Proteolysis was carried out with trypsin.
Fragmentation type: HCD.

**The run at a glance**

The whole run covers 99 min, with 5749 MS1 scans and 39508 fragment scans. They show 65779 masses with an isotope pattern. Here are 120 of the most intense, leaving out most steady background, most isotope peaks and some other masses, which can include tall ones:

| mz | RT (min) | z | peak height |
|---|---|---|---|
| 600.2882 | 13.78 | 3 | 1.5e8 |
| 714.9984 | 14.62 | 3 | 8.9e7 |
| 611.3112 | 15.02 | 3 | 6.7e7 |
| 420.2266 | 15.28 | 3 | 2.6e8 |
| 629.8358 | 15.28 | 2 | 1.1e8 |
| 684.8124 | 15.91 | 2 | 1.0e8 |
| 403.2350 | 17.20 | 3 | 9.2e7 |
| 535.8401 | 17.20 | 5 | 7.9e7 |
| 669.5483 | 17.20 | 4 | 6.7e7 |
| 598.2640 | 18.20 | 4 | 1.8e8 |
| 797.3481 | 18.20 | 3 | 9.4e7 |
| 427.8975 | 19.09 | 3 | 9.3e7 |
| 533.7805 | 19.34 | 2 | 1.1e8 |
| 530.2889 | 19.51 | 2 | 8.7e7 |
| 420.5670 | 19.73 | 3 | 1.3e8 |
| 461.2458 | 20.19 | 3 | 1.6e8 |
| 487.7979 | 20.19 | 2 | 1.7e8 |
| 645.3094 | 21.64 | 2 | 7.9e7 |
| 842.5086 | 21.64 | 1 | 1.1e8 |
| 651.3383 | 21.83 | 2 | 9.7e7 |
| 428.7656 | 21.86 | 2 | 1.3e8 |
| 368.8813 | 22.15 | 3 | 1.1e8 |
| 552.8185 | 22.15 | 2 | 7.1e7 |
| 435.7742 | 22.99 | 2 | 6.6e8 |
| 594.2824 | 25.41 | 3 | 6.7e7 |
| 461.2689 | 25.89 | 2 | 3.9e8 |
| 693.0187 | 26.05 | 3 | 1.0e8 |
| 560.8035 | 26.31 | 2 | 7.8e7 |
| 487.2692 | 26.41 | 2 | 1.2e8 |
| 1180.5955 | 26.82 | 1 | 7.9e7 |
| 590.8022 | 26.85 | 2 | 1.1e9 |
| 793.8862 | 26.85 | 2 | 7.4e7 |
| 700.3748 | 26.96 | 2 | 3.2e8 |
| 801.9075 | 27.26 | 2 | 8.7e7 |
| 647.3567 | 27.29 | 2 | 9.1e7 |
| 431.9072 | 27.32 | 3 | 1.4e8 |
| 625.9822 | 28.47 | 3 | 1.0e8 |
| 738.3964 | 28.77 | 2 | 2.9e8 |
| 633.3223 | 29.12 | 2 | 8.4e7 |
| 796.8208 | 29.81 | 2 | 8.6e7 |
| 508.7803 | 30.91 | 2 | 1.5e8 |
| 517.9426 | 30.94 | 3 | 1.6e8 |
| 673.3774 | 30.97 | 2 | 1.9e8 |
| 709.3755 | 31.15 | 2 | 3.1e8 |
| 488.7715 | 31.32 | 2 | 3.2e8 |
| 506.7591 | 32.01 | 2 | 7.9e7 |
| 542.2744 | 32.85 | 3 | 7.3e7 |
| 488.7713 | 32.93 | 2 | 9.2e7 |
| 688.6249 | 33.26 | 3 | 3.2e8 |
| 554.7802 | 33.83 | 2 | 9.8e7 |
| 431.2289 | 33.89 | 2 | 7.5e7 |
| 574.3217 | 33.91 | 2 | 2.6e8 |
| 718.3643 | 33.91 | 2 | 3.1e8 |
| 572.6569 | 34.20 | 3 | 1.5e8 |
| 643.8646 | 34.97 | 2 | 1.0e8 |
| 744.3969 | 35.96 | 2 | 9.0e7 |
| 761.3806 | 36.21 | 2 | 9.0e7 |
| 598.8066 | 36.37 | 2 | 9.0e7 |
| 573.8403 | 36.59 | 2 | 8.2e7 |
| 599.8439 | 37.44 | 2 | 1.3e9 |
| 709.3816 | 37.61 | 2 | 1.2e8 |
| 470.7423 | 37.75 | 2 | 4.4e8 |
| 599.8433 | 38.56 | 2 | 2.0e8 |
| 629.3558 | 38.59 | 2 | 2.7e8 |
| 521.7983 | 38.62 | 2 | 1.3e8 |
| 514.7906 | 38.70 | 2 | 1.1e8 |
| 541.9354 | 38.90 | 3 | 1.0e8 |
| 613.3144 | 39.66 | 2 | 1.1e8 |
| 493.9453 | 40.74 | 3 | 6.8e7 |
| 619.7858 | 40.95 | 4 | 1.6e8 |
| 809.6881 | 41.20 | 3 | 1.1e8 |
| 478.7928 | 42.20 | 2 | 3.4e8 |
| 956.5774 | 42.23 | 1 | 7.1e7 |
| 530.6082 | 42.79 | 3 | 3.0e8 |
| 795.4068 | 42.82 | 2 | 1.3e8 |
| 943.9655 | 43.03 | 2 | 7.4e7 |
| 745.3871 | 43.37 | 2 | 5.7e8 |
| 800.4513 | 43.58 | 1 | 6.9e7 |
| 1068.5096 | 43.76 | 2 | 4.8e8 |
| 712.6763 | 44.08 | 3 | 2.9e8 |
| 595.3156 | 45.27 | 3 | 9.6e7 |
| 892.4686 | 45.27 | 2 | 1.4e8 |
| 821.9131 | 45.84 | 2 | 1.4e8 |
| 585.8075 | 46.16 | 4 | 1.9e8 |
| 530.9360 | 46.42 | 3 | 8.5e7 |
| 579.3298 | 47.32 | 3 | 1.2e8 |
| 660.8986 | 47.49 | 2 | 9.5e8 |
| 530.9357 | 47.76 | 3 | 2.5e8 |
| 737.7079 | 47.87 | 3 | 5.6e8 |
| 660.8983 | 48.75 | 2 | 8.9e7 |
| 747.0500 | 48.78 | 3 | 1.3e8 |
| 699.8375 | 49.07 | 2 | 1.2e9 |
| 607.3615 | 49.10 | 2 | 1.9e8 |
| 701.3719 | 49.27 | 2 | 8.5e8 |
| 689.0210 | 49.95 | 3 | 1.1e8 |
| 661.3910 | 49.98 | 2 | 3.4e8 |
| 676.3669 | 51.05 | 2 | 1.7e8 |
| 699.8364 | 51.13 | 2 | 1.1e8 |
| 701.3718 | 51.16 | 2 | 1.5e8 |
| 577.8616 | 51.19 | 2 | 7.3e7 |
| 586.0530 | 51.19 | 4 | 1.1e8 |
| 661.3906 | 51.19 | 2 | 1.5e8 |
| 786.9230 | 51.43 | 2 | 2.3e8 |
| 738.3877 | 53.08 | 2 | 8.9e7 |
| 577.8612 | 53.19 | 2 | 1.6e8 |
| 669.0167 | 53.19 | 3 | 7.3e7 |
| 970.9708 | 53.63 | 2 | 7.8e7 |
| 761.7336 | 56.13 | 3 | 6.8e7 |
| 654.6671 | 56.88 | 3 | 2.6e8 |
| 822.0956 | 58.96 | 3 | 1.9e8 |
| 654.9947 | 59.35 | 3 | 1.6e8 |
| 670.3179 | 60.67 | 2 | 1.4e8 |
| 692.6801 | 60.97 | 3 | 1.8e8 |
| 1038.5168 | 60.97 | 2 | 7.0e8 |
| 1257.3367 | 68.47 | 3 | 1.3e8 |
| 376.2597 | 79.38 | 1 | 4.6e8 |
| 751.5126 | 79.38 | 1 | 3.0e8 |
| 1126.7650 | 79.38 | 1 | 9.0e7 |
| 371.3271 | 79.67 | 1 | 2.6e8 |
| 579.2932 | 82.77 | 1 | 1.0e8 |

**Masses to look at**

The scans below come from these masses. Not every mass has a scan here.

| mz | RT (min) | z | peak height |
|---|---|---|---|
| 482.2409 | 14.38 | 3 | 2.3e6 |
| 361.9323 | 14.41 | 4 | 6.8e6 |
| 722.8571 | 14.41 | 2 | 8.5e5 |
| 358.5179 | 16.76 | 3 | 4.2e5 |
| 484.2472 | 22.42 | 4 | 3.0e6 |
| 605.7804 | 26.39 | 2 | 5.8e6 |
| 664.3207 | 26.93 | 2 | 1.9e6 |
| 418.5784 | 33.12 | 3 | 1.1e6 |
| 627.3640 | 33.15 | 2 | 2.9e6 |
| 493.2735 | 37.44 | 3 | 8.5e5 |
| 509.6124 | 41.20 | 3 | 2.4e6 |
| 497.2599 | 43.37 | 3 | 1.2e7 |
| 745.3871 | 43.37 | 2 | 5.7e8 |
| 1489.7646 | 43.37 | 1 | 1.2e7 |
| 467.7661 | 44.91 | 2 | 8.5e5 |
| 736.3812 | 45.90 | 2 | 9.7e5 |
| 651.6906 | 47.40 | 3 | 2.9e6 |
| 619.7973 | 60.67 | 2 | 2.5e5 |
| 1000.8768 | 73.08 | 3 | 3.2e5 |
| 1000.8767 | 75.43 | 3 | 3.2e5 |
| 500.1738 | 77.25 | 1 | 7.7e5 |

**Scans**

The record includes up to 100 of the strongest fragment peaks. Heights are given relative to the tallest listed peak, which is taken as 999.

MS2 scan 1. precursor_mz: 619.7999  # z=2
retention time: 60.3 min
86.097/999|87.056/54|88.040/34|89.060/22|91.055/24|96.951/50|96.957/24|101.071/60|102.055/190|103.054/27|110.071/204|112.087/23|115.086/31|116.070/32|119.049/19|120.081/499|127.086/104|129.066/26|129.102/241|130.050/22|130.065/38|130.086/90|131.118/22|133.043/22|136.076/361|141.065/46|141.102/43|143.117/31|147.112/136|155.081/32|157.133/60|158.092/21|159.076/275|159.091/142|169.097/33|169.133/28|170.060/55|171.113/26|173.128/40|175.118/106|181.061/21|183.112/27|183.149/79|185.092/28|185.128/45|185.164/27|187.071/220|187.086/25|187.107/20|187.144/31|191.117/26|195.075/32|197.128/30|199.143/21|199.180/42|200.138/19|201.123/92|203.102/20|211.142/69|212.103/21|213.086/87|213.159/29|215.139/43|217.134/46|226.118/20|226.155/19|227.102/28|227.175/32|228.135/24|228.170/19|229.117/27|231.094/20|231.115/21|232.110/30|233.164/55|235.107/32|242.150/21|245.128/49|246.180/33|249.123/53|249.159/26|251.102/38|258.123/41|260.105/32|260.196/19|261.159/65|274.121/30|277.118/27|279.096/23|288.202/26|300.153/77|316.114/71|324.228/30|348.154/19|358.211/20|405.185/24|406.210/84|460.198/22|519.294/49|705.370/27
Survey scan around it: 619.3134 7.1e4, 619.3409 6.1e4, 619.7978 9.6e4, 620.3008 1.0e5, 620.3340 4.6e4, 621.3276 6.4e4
First choice: DAEFAWLC(+57.02)VK - 99%
Assignments: 147.112 [y1] | 246.180 [y2] | 406.210 [y3] | 519.294 [y4] | 705.370 [y5] | 187.071 [b2] | 316.114 [b3] | 129.102 [y1-H2O] | 130.086 [y1-NH3] | 228.170 [y2-H2O] | 88.040 [a1] | 159.076 [a2] | 232.110 [C(+57.02)V-CO internal] | 249.123 [EF-CO internal] | 258.123 [AW internal] | 260.105 [C(+57.02)V internal] | 274.121 [LC(+57.02) internal] | 277.118 [EF internal] | 348.154 [AEF internal] | 460.198 [WLC(+57.02) internal] | 86.097 [imm(L/I)] | 102.055 [imm(E)] | 120.081 [imm(F)] | 133.043 [imm(C(cam))] | 159.091 [imm(W)]

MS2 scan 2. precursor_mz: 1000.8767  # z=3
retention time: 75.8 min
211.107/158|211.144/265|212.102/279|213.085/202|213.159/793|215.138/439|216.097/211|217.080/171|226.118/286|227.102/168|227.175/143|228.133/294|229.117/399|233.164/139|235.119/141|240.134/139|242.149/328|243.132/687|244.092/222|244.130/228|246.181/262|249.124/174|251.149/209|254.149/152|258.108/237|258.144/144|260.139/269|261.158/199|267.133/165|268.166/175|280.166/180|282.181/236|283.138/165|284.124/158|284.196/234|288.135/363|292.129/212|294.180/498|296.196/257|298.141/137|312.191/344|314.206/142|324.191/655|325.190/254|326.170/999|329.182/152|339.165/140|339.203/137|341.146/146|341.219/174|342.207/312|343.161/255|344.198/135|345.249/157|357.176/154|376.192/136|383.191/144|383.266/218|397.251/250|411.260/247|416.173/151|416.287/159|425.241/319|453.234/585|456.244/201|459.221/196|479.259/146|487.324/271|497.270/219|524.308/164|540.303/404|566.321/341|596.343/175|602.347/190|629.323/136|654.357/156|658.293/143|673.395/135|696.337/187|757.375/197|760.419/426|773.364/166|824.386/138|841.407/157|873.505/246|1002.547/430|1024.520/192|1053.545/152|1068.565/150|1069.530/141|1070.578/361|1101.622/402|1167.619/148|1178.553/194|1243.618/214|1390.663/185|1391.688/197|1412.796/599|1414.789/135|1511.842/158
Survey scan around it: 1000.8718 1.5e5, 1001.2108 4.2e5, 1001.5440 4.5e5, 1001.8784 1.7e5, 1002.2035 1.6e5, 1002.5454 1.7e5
First choice: IVTGGSVLESEGNFVVPTIVEISADAAVVK - 99%
Assignments: 246.181 [y2] | 345.249 [y3] | 416.287 [y4] | 487.324 [y5] | 602.347 [y6] | 673.395 [y7] | 760.419 [y8] | 873.505 [y9] | 1002.547 [y10] | 1101.622 [y11] | 1412.796 [y14] | 213.159 [b2] | 314.206 [b3] | 1243.618 [b13] | 296.196 [b3-H2O] | 497.270 [b6-H2O] | 596.343 [b7-H2O] | 216.097 [TGG internal] | 226.118 [GSV-H2O internal] | 240.134 [VTG-H2O internal] | 242.149 [AAV internal] | 244.130 [GSV internal] | 258.108 [ADA internal] | 258.144 [VTG internal] | 294.180 [PTI-H2O internal] | 312.191 [PTI internal] | 341.219 [AAVV internal] | 357.176 [DAAV internal] | 411.260 [VPTI internal] | 540.303 [PTIVE internal]

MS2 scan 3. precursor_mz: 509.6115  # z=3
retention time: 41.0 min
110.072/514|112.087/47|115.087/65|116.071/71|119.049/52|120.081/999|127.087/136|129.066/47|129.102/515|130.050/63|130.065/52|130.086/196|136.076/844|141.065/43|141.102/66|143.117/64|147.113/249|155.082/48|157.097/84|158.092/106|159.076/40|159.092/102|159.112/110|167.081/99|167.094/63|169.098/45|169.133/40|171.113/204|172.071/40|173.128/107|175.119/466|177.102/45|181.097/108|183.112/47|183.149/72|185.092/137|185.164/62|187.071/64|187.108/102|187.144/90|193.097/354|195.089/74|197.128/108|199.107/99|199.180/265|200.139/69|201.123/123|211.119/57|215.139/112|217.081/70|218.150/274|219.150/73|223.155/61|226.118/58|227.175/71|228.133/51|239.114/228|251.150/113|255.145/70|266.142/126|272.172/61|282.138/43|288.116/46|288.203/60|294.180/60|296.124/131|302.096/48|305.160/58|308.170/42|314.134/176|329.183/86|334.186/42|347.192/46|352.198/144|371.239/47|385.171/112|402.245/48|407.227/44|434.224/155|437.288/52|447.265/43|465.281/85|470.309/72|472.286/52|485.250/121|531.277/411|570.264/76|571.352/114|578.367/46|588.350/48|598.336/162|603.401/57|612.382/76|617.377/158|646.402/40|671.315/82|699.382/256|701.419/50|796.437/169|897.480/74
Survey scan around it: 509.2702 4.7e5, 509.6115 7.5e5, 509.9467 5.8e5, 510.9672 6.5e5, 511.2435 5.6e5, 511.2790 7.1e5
First choice: LLTHLGFDVPSEAK - 99%
Assignments: 147.113 [y1] | 218.150 [y2] | 347.192 [y3] | 434.224 [y4] | 531.277 [y5] | 266.142 [y5++] | 227.175 [b2] | 465.281 [b4] | 578.367 [b5] | 897.480 [b8] | 129.102 [y1-H2O] | 130.086 [y1-NH3] | 200.139 [y2-H2O] | 201.123 [y2-NH3] | 329.183 [y3-H2O] | 617.377 [b6-H2O] | 199.180 [a2] | 437.288 [a4] | 296.124 [PSE-H2O internal] | 308.170 [HLG internal] | 314.134 [PSE internal] | 334.186 [LTH-H2O internal] | 352.198 [LTH internal] | 385.171 [PSEA internal] | 110.072 [imm(H)] | 120.081 [imm(F)]

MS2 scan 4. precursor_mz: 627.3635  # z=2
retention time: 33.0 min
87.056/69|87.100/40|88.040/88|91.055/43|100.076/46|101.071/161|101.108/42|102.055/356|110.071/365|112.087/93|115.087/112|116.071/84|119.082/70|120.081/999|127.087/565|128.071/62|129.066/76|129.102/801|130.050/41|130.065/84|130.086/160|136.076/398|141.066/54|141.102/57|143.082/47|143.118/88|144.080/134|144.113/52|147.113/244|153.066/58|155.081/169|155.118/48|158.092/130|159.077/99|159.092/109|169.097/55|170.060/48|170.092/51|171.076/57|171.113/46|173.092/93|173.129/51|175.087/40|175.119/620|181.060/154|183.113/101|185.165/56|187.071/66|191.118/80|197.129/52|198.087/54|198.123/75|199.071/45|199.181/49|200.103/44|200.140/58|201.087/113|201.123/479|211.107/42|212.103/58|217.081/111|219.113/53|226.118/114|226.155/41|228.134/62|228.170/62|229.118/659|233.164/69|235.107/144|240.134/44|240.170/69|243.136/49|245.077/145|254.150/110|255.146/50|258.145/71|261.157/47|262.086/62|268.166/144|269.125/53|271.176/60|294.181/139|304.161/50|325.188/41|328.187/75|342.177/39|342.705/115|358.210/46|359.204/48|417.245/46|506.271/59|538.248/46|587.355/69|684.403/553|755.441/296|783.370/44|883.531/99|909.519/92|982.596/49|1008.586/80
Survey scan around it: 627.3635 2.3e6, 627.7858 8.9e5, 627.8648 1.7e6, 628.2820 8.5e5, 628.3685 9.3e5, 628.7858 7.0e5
First choice: VEVK(+43.01)APGIIER - 90%
Assignments: 175.119 [y1] | 304.161 [y2] | 417.245 [y3] | 587.355 [y5] | 294.181 [y5++] | 684.403 [y6] | 342.705 [y6++] | 755.441 [y7] | 229.118 [b2] | 328.187 [b3] | 158.092 [y1-NH3] | 909.519 [y8-NH3] | 1008.586 [y9-NH3] | 211.107 [b2-H2O] | 325.188 [b6-H2O++] | 201.123 [a2] | 226.118 [APG internal] | 268.166 [PGI internal] | 102.055 [imm(E)] | 112.087 [imm(R-NH3)]

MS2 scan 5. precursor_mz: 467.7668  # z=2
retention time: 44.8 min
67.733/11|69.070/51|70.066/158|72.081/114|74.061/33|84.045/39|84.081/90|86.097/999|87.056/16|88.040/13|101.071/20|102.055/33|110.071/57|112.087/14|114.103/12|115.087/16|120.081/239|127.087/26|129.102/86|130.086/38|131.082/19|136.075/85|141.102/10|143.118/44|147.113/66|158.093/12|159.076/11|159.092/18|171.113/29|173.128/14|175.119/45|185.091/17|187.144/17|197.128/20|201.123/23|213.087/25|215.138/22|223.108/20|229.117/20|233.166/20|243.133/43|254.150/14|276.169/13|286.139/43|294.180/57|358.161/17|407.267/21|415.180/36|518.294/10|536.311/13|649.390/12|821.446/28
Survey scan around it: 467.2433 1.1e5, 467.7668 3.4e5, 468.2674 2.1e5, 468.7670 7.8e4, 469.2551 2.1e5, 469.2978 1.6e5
First choice: IGDLELFK - 99%
Assignments: 147.113 [y1] | 294.180 [y2] | 407.267 [y3] | 536.311 [y4] | 649.390 [y5] | 821.446 [y7] | 171.113 [b2] | 286.139 [b3] | 129.102 [y1-H2O] | 130.086 [y1-NH3] | 276.169 [y2-H2O] | 518.294 [y4-H2O] | 143.118 [a2] | 201.123 [DL-CO internal] | 215.138 [LE-CO internal] | 229.117 [DL internal] | 243.133 [LE internal] | 358.161 [DLE internal] | 415.180 [GDLE internal] | 84.045 [imm(E-H2O)] | 84.081 [imm(K-NH3)] | 86.097 [imm(L/I)] | 88.040 [imm(D)] | 102.055 [imm(E)] | 120.081 [imm(F)]

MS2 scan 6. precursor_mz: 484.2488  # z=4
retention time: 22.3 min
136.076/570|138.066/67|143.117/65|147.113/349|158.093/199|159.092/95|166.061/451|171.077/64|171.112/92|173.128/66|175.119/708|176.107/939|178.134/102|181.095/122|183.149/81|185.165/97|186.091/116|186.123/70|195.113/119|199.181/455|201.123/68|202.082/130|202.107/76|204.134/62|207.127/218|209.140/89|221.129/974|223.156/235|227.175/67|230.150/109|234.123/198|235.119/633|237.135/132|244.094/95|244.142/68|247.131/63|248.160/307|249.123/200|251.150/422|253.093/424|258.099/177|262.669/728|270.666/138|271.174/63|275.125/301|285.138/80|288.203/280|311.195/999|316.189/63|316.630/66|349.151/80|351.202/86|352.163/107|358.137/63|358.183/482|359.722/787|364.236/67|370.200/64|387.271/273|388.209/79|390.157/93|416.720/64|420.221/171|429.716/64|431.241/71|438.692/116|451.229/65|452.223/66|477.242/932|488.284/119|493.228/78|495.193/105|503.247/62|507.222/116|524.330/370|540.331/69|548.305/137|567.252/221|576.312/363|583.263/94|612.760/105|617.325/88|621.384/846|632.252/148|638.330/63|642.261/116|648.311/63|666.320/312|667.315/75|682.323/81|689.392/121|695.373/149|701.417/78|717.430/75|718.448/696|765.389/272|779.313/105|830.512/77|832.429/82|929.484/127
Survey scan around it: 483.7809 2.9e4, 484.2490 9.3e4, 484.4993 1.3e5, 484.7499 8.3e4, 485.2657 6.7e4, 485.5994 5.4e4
First choice: IIHHDQNFPHFSNVTK - 90%
Assignments: 147.113 [y1] | 248.160 [y2] | 548.305 [y5] | 695.373 [y6] | 832.429 [y7] | 416.720 [y7++] | 929.484 [y8] | 227.175 [b2] | 364.236 [b3] | 251.150 [b4++] | 429.716 [b7++] | 503.247 [b8++] | 230.150 [y2-H2O] | 199.181 [a2]

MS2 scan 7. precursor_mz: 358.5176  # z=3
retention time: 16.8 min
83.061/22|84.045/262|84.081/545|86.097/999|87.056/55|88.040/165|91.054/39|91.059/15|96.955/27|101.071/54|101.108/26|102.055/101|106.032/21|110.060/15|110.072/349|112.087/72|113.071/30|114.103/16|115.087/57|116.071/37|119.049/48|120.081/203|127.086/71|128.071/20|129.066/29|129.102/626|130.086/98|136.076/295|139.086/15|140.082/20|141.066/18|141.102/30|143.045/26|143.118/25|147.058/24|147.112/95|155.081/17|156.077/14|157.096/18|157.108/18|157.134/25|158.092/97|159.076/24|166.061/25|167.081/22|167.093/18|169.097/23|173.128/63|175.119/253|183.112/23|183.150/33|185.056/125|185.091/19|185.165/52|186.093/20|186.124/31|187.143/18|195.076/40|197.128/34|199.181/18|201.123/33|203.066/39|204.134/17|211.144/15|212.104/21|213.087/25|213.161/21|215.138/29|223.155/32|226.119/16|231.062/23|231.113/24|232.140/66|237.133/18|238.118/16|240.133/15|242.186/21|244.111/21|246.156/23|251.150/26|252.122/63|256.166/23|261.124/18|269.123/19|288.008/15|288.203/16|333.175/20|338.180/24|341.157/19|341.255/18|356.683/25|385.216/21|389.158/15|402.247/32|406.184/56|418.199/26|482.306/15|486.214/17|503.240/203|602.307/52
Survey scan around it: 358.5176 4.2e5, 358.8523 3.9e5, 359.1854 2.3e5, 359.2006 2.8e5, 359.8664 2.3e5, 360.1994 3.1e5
First choice: DDIKVPC(+71.04)GR - 90%
Assignments: 175.119 [y1] | 232.140 [y2] | 406.184 [y3] | 503.240 [y4] | 252.122 [y4++] | 602.307 [y5] | 231.062 [b2] | 157.108 [y1-H2O] | 158.092 [y1-NH3] | 389.158 [y3-NH3] | 486.214 [y4-NH3] | 88.040 [a1] | 203.066 [a2] | 341.255 [IKV internal] | 84.081 [imm(K-NH3)] | 86.097 [imm(L/I)] | 101.108 [imm(K)] | 112.087 [imm(R-NH3)]

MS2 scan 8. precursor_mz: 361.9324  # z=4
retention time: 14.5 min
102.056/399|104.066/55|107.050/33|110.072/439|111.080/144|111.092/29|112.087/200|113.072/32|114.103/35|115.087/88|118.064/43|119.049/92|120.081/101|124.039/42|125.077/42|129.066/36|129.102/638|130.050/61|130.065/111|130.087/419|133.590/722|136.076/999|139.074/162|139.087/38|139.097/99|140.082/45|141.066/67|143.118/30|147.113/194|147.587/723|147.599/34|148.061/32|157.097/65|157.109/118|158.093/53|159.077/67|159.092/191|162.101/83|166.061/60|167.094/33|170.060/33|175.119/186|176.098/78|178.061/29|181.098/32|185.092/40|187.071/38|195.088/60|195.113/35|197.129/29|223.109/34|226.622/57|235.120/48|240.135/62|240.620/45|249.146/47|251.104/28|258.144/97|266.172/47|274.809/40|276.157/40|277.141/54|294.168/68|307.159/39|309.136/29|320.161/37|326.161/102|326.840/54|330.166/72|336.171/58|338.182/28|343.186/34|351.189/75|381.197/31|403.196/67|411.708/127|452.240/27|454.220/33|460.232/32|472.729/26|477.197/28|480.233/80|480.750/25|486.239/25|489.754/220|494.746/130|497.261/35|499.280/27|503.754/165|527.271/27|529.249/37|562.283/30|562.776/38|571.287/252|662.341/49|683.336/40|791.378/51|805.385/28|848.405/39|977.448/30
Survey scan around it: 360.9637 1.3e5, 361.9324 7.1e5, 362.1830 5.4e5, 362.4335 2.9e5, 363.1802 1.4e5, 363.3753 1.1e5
First choice: RHGEWRPSYEK - 99%
Assignments: 147.113 [y1] | 276.157 [y2] | 294.168 [b2] | 147.587 [b2++] | 351.189 [b3] | 176.098 [b3++] | 480.233 [b4] | 240.620 [b4++] | 411.708 [b6++] | 274.809 [b6+++] | 460.232 [b7++] | 307.159 [b7+++] | 503.754 [b8++] | 336.171 [b8+++] | 129.102 [y1-H2O] | 130.087 [y1-NH3] | 258.144 [y2-H2O] | 381.197 [y6-H2O++] | 277.141 [b2-NH3] | 139.074 [b2-NH3++] | 167.094 [b3-H2O++] | 805.385 [b6-NH3] | 403.196 [b6-NH3++] | 494.746 [b8-H2O++] | 266.172 [a2] | 452.240 [a4] | 157.097 [PS-CO internal] | 159.077 [GE-CO internal] | 185.092 [PS internal] | 187.071 [GE internal] | 195.088 [HG internal] | 223.109 [SY-CO internal] | 251.104 [SY internal] | 343.186 [WR internal] | 477.197 [PSYE internal] | 527.271 [WRPS internal] | 529.249 [GEWR internal] | 102.056 [imm(E)] | 110.072 [imm(H)] | 112.087 [imm(R-NH3)] | 136.076 [imm(Y)] | 159.092 [imm(W)]

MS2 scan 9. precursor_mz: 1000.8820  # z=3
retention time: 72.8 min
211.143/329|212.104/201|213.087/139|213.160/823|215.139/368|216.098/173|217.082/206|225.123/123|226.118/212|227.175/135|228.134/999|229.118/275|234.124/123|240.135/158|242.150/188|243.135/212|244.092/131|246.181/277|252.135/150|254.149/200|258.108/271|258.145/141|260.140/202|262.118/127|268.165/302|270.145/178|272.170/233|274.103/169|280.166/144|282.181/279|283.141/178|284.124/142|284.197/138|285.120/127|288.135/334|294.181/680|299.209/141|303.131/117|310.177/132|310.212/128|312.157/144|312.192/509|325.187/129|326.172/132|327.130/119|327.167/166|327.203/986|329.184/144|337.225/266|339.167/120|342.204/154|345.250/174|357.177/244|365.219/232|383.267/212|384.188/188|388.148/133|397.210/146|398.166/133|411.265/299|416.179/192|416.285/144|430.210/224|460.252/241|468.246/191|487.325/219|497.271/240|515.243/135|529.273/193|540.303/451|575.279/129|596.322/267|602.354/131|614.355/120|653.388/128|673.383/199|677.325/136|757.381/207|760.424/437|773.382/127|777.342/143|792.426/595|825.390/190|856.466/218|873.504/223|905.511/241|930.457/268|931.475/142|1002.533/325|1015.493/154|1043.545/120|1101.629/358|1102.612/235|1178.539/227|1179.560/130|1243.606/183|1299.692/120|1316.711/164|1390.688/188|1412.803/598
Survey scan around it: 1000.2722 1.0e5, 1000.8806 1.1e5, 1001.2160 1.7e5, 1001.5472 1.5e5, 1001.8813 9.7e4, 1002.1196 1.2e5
The same precursor as scan 2, but 3 min earlier. Recurring here: scan 2's y5, y6, y7, y8, y9, y10, y11 and y14.
First choice: IVTGGSVLESEGNFVVPTIVEISADAAVVK - 90%
Assignments: 246.181 [y2] | 345.250 [y3] | 416.285 [y4] | 487.325 [y5] | 602.354 [y6] | 673.383 [y7] | 760.424 [y8] | 873.504 [y9] | 1002.533 [y10] | 1101.629 [y11] | 1412.803 [y14] | 213.160 [b2] | 614.355 [b7] | 856.466 [b9] | 1243.606 [b13] | 1390.688 [b14] | 497.271 [b6-H2O] | 216.098 [TGG internal] | 240.135 [VTG-H2O internal] | 242.150 [AAV internal] | 258.108 [ADA internal] | 258.145 [VTG internal] | 274.103 [SEG internal] | 294.181 [PTI-H2O internal] | 303.131 [TGGS internal] | 312.192 [PTI internal] | 342.204 [VLE internal] | 357.177 [DAAV internal] | 388.148 [SEGN internal] | 460.252 [NFVV internal] | 540.303 [PTIVE internal] | 653.388 [PTIVEI internal]

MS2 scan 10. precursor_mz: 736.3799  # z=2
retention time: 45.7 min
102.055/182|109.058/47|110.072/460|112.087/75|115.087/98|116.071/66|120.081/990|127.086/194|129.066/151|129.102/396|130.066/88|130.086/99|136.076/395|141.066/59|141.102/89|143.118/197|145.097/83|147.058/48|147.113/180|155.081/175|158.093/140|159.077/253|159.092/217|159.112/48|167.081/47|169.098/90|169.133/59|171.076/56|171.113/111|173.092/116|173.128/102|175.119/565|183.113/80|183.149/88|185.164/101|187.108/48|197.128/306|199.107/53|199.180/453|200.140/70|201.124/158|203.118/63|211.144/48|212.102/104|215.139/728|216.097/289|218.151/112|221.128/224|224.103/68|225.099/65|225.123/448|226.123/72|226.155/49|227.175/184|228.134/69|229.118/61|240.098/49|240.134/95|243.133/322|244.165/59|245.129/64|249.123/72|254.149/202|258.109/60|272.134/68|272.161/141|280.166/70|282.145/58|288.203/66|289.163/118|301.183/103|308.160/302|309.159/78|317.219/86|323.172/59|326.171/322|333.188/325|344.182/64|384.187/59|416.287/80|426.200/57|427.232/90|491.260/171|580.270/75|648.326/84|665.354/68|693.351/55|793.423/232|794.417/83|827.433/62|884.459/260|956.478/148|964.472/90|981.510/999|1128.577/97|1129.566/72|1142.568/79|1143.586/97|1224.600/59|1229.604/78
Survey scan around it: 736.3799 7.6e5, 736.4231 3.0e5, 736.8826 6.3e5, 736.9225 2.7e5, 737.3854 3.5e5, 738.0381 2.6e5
First choice: ELTFPGS(-18.01)VQEINR - 50% / ELTFPGSVQE(-18.01)INR - 35% / other - 15%
Assignments under the best match: 175.119 [y1] | 289.163 [y2] | 827.433 [y7] | 884.459 [y8] | 981.510 [y9] | 491.260 [y9++] | 1128.577 [y10] | 243.133 [b2] | 344.182 [b3] | 158.093 [y1-NH3] | 272.134 [y2-NH3] | 964.472 [y9-NH3] | 225.123 [b2-H2O] | 326.171 [b3-H2O] | 102.055 [a1] | 215.139 [a2] | 224.103 [PGS(-18.01) internal] | 323.172 [PGS(-18.01)V internal] | 426.200 [S(-18.01)VQE internal] | 580.270 [PGS(-18.01)VQE internal] | 112.087 [imm(R-NH3)] | 120.081 [imm(F)]

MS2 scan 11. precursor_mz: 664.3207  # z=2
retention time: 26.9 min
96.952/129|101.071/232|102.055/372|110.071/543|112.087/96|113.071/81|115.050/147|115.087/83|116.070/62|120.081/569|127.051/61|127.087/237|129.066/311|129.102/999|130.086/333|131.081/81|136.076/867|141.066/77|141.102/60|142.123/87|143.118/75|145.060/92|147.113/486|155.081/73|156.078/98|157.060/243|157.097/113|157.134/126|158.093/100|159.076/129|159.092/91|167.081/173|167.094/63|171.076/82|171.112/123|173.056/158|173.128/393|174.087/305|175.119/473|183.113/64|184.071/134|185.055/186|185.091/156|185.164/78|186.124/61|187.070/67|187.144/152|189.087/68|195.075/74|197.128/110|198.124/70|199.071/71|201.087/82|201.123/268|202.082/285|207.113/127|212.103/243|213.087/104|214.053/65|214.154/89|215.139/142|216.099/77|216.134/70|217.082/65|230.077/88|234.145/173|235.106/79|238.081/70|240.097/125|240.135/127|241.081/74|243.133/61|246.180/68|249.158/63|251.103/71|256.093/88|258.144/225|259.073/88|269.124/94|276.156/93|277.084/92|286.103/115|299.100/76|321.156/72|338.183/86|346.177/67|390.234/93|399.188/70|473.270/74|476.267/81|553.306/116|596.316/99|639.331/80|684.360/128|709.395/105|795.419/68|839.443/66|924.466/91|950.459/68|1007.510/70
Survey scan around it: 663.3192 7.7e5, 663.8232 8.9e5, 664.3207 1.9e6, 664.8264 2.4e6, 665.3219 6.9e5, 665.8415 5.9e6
First choice: NSADTSIYSIEK - 99%
Assignments: 147.113 [y1] | 276.156 [y2] | 476.267 [y4] | 639.331 [y5] | 839.443 [y7] | 202.082 [b2] | 129.102 [y1-H2O] | 130.086 [y1-NH3] | 258.144 [y2-H2O] | 184.071 [b2-H2O] | 185.055 [b2-NH3] | 256.093 [b3-NH3] | 174.087 [a2] | 102.055 [imm(E)] | 136.076 [imm(Y)]

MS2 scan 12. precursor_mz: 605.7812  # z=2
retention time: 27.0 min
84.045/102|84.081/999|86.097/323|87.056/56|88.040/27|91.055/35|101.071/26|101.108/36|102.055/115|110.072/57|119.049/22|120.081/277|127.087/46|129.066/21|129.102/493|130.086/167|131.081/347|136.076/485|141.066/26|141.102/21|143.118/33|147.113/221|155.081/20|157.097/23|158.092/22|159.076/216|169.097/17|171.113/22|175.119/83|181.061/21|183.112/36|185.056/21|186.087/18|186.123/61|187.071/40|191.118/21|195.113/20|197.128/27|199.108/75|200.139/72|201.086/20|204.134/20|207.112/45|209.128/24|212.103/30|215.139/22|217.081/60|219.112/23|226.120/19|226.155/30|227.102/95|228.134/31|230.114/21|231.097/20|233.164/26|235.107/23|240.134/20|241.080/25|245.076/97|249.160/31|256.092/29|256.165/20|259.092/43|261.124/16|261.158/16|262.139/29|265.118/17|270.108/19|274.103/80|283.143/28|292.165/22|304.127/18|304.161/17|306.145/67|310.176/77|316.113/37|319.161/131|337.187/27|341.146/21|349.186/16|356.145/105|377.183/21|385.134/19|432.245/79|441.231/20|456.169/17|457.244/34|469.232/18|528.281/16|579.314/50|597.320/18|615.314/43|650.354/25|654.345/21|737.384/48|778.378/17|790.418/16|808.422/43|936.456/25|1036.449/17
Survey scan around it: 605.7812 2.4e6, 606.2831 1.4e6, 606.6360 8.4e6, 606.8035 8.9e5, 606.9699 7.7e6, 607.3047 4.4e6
First choice: SADEASAFIGDK - 99%
Assignments: 147.113 [y1] | 262.139 [y2] | 319.161 [y3] | 432.245 [y4] | 579.314 [y5] | 650.354 [y6] | 737.384 [y7] | 808.422 [y8] | 469.232 [y9++] | 159.076 [b2] | 274.103 [b3] | 129.102 [y1-H2O] | 130.086 [y1-NH3] | 141.066 [b2-H2O] | 256.092 [b3-H2O] | 385.134 [b4-H2O] | 456.169 [b5-H2O] | 131.081 [a2] | 212.103 [ASA-H2O internal] | 230.114 [ASA internal] | 306.145 [SAF internal] | 316.113 [ADE internal] | 377.183 [ASAF internal] | 84.045 [imm(E-H2O)] | 84.081 [imm(K-NH3)] | 86.097 [imm(L/I)] | 88.040 [imm(D)] | 101.108 [imm(K)] | 102.055 [imm(E)] | 120.081 [imm(F)]

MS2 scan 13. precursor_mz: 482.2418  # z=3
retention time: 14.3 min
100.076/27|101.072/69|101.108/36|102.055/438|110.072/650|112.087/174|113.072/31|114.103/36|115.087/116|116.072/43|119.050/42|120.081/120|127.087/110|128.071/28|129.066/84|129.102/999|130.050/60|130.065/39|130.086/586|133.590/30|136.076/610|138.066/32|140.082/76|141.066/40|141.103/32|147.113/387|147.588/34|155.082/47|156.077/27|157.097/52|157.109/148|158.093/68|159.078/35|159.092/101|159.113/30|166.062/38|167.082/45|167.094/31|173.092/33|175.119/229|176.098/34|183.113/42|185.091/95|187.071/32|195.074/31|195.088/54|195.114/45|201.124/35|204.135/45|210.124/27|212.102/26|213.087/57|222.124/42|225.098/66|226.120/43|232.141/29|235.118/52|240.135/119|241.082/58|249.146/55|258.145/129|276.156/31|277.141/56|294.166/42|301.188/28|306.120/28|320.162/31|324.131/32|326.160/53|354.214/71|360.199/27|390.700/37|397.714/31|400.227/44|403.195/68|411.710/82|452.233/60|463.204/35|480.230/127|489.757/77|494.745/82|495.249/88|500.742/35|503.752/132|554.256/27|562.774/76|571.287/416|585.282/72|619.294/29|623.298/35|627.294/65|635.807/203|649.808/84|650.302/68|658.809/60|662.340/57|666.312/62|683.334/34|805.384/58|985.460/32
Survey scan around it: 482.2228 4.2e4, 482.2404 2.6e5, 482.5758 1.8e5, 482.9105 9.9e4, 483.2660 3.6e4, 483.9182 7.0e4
Same neutral mass as scan 8, in a different charge state and at about the same time. The peaks in common include that scan's b2, b2++, b3++, b4, b6++, b8++, y1 and y2.
First choice: RHGEWRPSYEK - 99%
Assignments: 147.113 [y1] | 276.156 [y2] | 623.298 [y5] | 294.166 [b2] | 147.588 [b2++] | 176.098 [b3++] | 480.230 [b4] | 666.312 [b5] | 411.710 [b6++] | 503.752 [b8++] | 585.282 [b9++] | 649.808 [b10++] | 129.102 [y1-H2O] | 130.086 [y1-NH3] | 258.145 [y2-H2O] | 635.807 [y10-H2O++] | 277.141 [b2-NH3] | 167.094 [b3-H2O++] | 463.204 [b4-NH3] | 805.384 [b6-NH3] | 403.195 [b6-NH3++] | 494.745 [b8-H2O++] | 306.120 [HGE-H2O internal] | 324.131 [HGE internal] | 101.108 [imm(K)] | 102.055 [imm(E)] | 110.072 [imm(H)] | 112.087 [imm(R-NH3)] | 136.076 [imm(Y)] | 159.092 [imm(W)] | 495.249 [b8-H2O++ iso1]

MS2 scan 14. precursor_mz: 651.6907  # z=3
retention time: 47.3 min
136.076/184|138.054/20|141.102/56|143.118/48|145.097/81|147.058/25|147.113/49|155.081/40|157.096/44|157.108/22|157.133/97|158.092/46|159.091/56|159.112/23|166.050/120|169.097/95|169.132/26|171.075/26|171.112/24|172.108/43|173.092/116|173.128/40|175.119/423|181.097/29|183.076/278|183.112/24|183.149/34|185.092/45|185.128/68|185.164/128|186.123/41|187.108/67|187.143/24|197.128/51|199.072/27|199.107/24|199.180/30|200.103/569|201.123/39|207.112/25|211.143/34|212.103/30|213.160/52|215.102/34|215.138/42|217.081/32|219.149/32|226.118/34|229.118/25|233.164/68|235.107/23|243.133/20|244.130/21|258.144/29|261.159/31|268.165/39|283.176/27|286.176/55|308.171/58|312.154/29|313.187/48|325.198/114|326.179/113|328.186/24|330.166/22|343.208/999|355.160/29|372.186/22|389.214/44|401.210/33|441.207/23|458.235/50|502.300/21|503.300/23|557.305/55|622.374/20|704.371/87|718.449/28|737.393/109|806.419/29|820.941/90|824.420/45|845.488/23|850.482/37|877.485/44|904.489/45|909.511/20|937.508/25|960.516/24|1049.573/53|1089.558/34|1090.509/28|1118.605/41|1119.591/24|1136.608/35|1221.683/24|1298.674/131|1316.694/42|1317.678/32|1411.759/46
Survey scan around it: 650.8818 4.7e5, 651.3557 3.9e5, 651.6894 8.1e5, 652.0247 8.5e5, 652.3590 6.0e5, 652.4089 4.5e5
First choice: AQLPARPTVDSLFVDPAR - 99%
Assignments: 175.119 [y1] | 343.208 [y3] | 172.108 [y3++] | 458.235 [y4] | 557.305 [y5] | 704.371 [y6] | 904.489 [y8] | 1316.694 [y12] | 820.941 [y15++] | 877.485 [y16++] | 200.103 [b2] | 313.187 [b3] | 1049.573 [b10] | 1136.608 [b11] | 157.108 [y1-H2O] | 158.092 [y1-NH3] | 325.198 [y3-H2O] | 326.179 [y3-NH3] | 441.207 [y4-NH3] | 1298.674 [y12-H2O] | 183.076 [b2-NH3] | 141.102 [PA-CO internal] | 169.097 [PA internal] | 171.112 [PT-CO internal] | 173.128 [TV-CO internal] | 181.097 [PT-H2O internal] | 183.112 [TV-H2O internal] | 183.149 [LP-CO internal] | 187.108 [VD-CO internal] | 199.107 [PT internal] | 201.123 [TV internal] | 211.143 [LP internal] | 215.102 [VD internal] | 233.164 [LF-CO internal] | 261.159 [LF internal] | 312.154 [VDP internal]

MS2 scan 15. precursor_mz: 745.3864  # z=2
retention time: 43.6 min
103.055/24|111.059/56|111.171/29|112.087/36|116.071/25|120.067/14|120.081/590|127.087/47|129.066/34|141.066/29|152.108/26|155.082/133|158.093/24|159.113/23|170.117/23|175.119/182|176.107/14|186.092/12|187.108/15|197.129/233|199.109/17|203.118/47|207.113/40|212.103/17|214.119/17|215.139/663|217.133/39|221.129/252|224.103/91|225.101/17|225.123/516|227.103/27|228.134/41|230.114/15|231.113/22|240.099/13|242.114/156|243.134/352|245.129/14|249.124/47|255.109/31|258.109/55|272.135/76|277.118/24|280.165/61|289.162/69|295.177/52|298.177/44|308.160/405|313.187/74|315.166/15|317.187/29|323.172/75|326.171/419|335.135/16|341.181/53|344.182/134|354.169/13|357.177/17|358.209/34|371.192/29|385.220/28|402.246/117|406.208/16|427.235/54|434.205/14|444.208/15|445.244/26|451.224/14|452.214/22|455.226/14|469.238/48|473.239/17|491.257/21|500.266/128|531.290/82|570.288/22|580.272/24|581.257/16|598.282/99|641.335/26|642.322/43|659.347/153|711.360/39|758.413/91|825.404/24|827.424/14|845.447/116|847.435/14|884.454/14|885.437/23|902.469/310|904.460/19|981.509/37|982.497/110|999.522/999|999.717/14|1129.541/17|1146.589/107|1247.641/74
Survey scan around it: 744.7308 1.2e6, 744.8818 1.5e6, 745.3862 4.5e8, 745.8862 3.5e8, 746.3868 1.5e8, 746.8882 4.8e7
First choice: ELTFPGSVQEINR - 99%
Assignments: 175.119 [y1] | 289.162 [y2] | 402.246 [y3] | 531.290 [y4] | 659.347 [y5] | 758.413 [y6] | 845.447 [y7] | 902.469 [y8] | 999.522 [y9] | 500.266 [y9++] | 1146.589 [y10] | 1247.641 [y11] | 243.134 [b2] | 344.182 [b3] | 158.093 [y1-NH3] | 272.135 [y2-NH3] | 385.220 [y3-NH3] | 641.335 [y5-H2O] | 642.322 [y5-NH3] | 884.454 [y8-H2O] | 885.437 [y8-NH3] | 981.509 [y9-H2O] | 982.497 [y9-NH3] | 225.123 [b2-H2O] | 326.171 [b3-H2O] | 473.239 [b4-H2O] | 570.288 [b5-H2O] | 215.139 [a2] | 127.087 [PG-CO internal] | 155.082 [PG internal] | 159.113 [SV-CO internal] | 187.108 [SV internal] | 217.133 [FP-CO internal] | 221.129 [TF-CO internal] | 224.103 [PGS-H2O internal] | 228.134 [VQ internal] | 230.114 [QE-CO internal] | 231.113 [TF-H2O internal] | 240.099 [QE-H2O internal] | 242.114 [PGS internal] | 245.129 [FP internal] | 249.124 [TF internal] | 258.109 [QE internal] | 315.166 [SVQ internal] | 341.181 [PGSV internal] | 357.177 [VQE internal] | 371.192 [QEI internal] | 444.208 [SVQE internal] | 469.238 [PGSVQ internal] | 598.282 [PGSVQE internal] | 112.087 [imm(R-NH3)] | 120.081 [imm(F)]

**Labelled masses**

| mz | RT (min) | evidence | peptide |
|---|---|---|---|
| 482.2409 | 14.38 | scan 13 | RHGEWRPSYEK |
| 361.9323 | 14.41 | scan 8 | RHGEWRPSYEK |
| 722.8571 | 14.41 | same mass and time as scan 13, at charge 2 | RHGEWRPSYEK |
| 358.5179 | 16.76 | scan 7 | DDIKVPC(+71.04)GR |
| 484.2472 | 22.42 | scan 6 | IIHHDQNFPHFSNVTK |
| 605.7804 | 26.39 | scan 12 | SADEASAFIGDK |
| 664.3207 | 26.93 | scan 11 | NSADTSIYSIEK |
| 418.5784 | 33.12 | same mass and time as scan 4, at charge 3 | VEVK(+43.01)APGIIER |
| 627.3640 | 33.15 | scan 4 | VEVK(+43.01)APGIIER |
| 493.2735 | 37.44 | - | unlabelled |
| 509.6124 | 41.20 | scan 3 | LLTHLGFDVPSEAK |
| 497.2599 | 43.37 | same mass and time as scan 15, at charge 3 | ELTFPGSVQEINR |
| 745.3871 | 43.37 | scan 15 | ELTFPGSVQEINR |
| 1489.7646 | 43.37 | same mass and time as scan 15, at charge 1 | ELTFPGSVQEINR |
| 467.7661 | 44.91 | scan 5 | IGDLELFK |
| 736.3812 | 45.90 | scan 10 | ELTFPGS(-18.01)VQEINR (site uncertain) |
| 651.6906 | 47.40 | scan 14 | AQLPARPTVDSLFVDPAR |
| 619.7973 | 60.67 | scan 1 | DAEFAWLC(+57.02)VK |
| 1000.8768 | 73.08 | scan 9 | IVTGGSVLESEGNFVVPTIVEISADAAVVK |
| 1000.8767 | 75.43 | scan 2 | IVTGGSVLESEGNFVVPTIVEISADAAVVK |
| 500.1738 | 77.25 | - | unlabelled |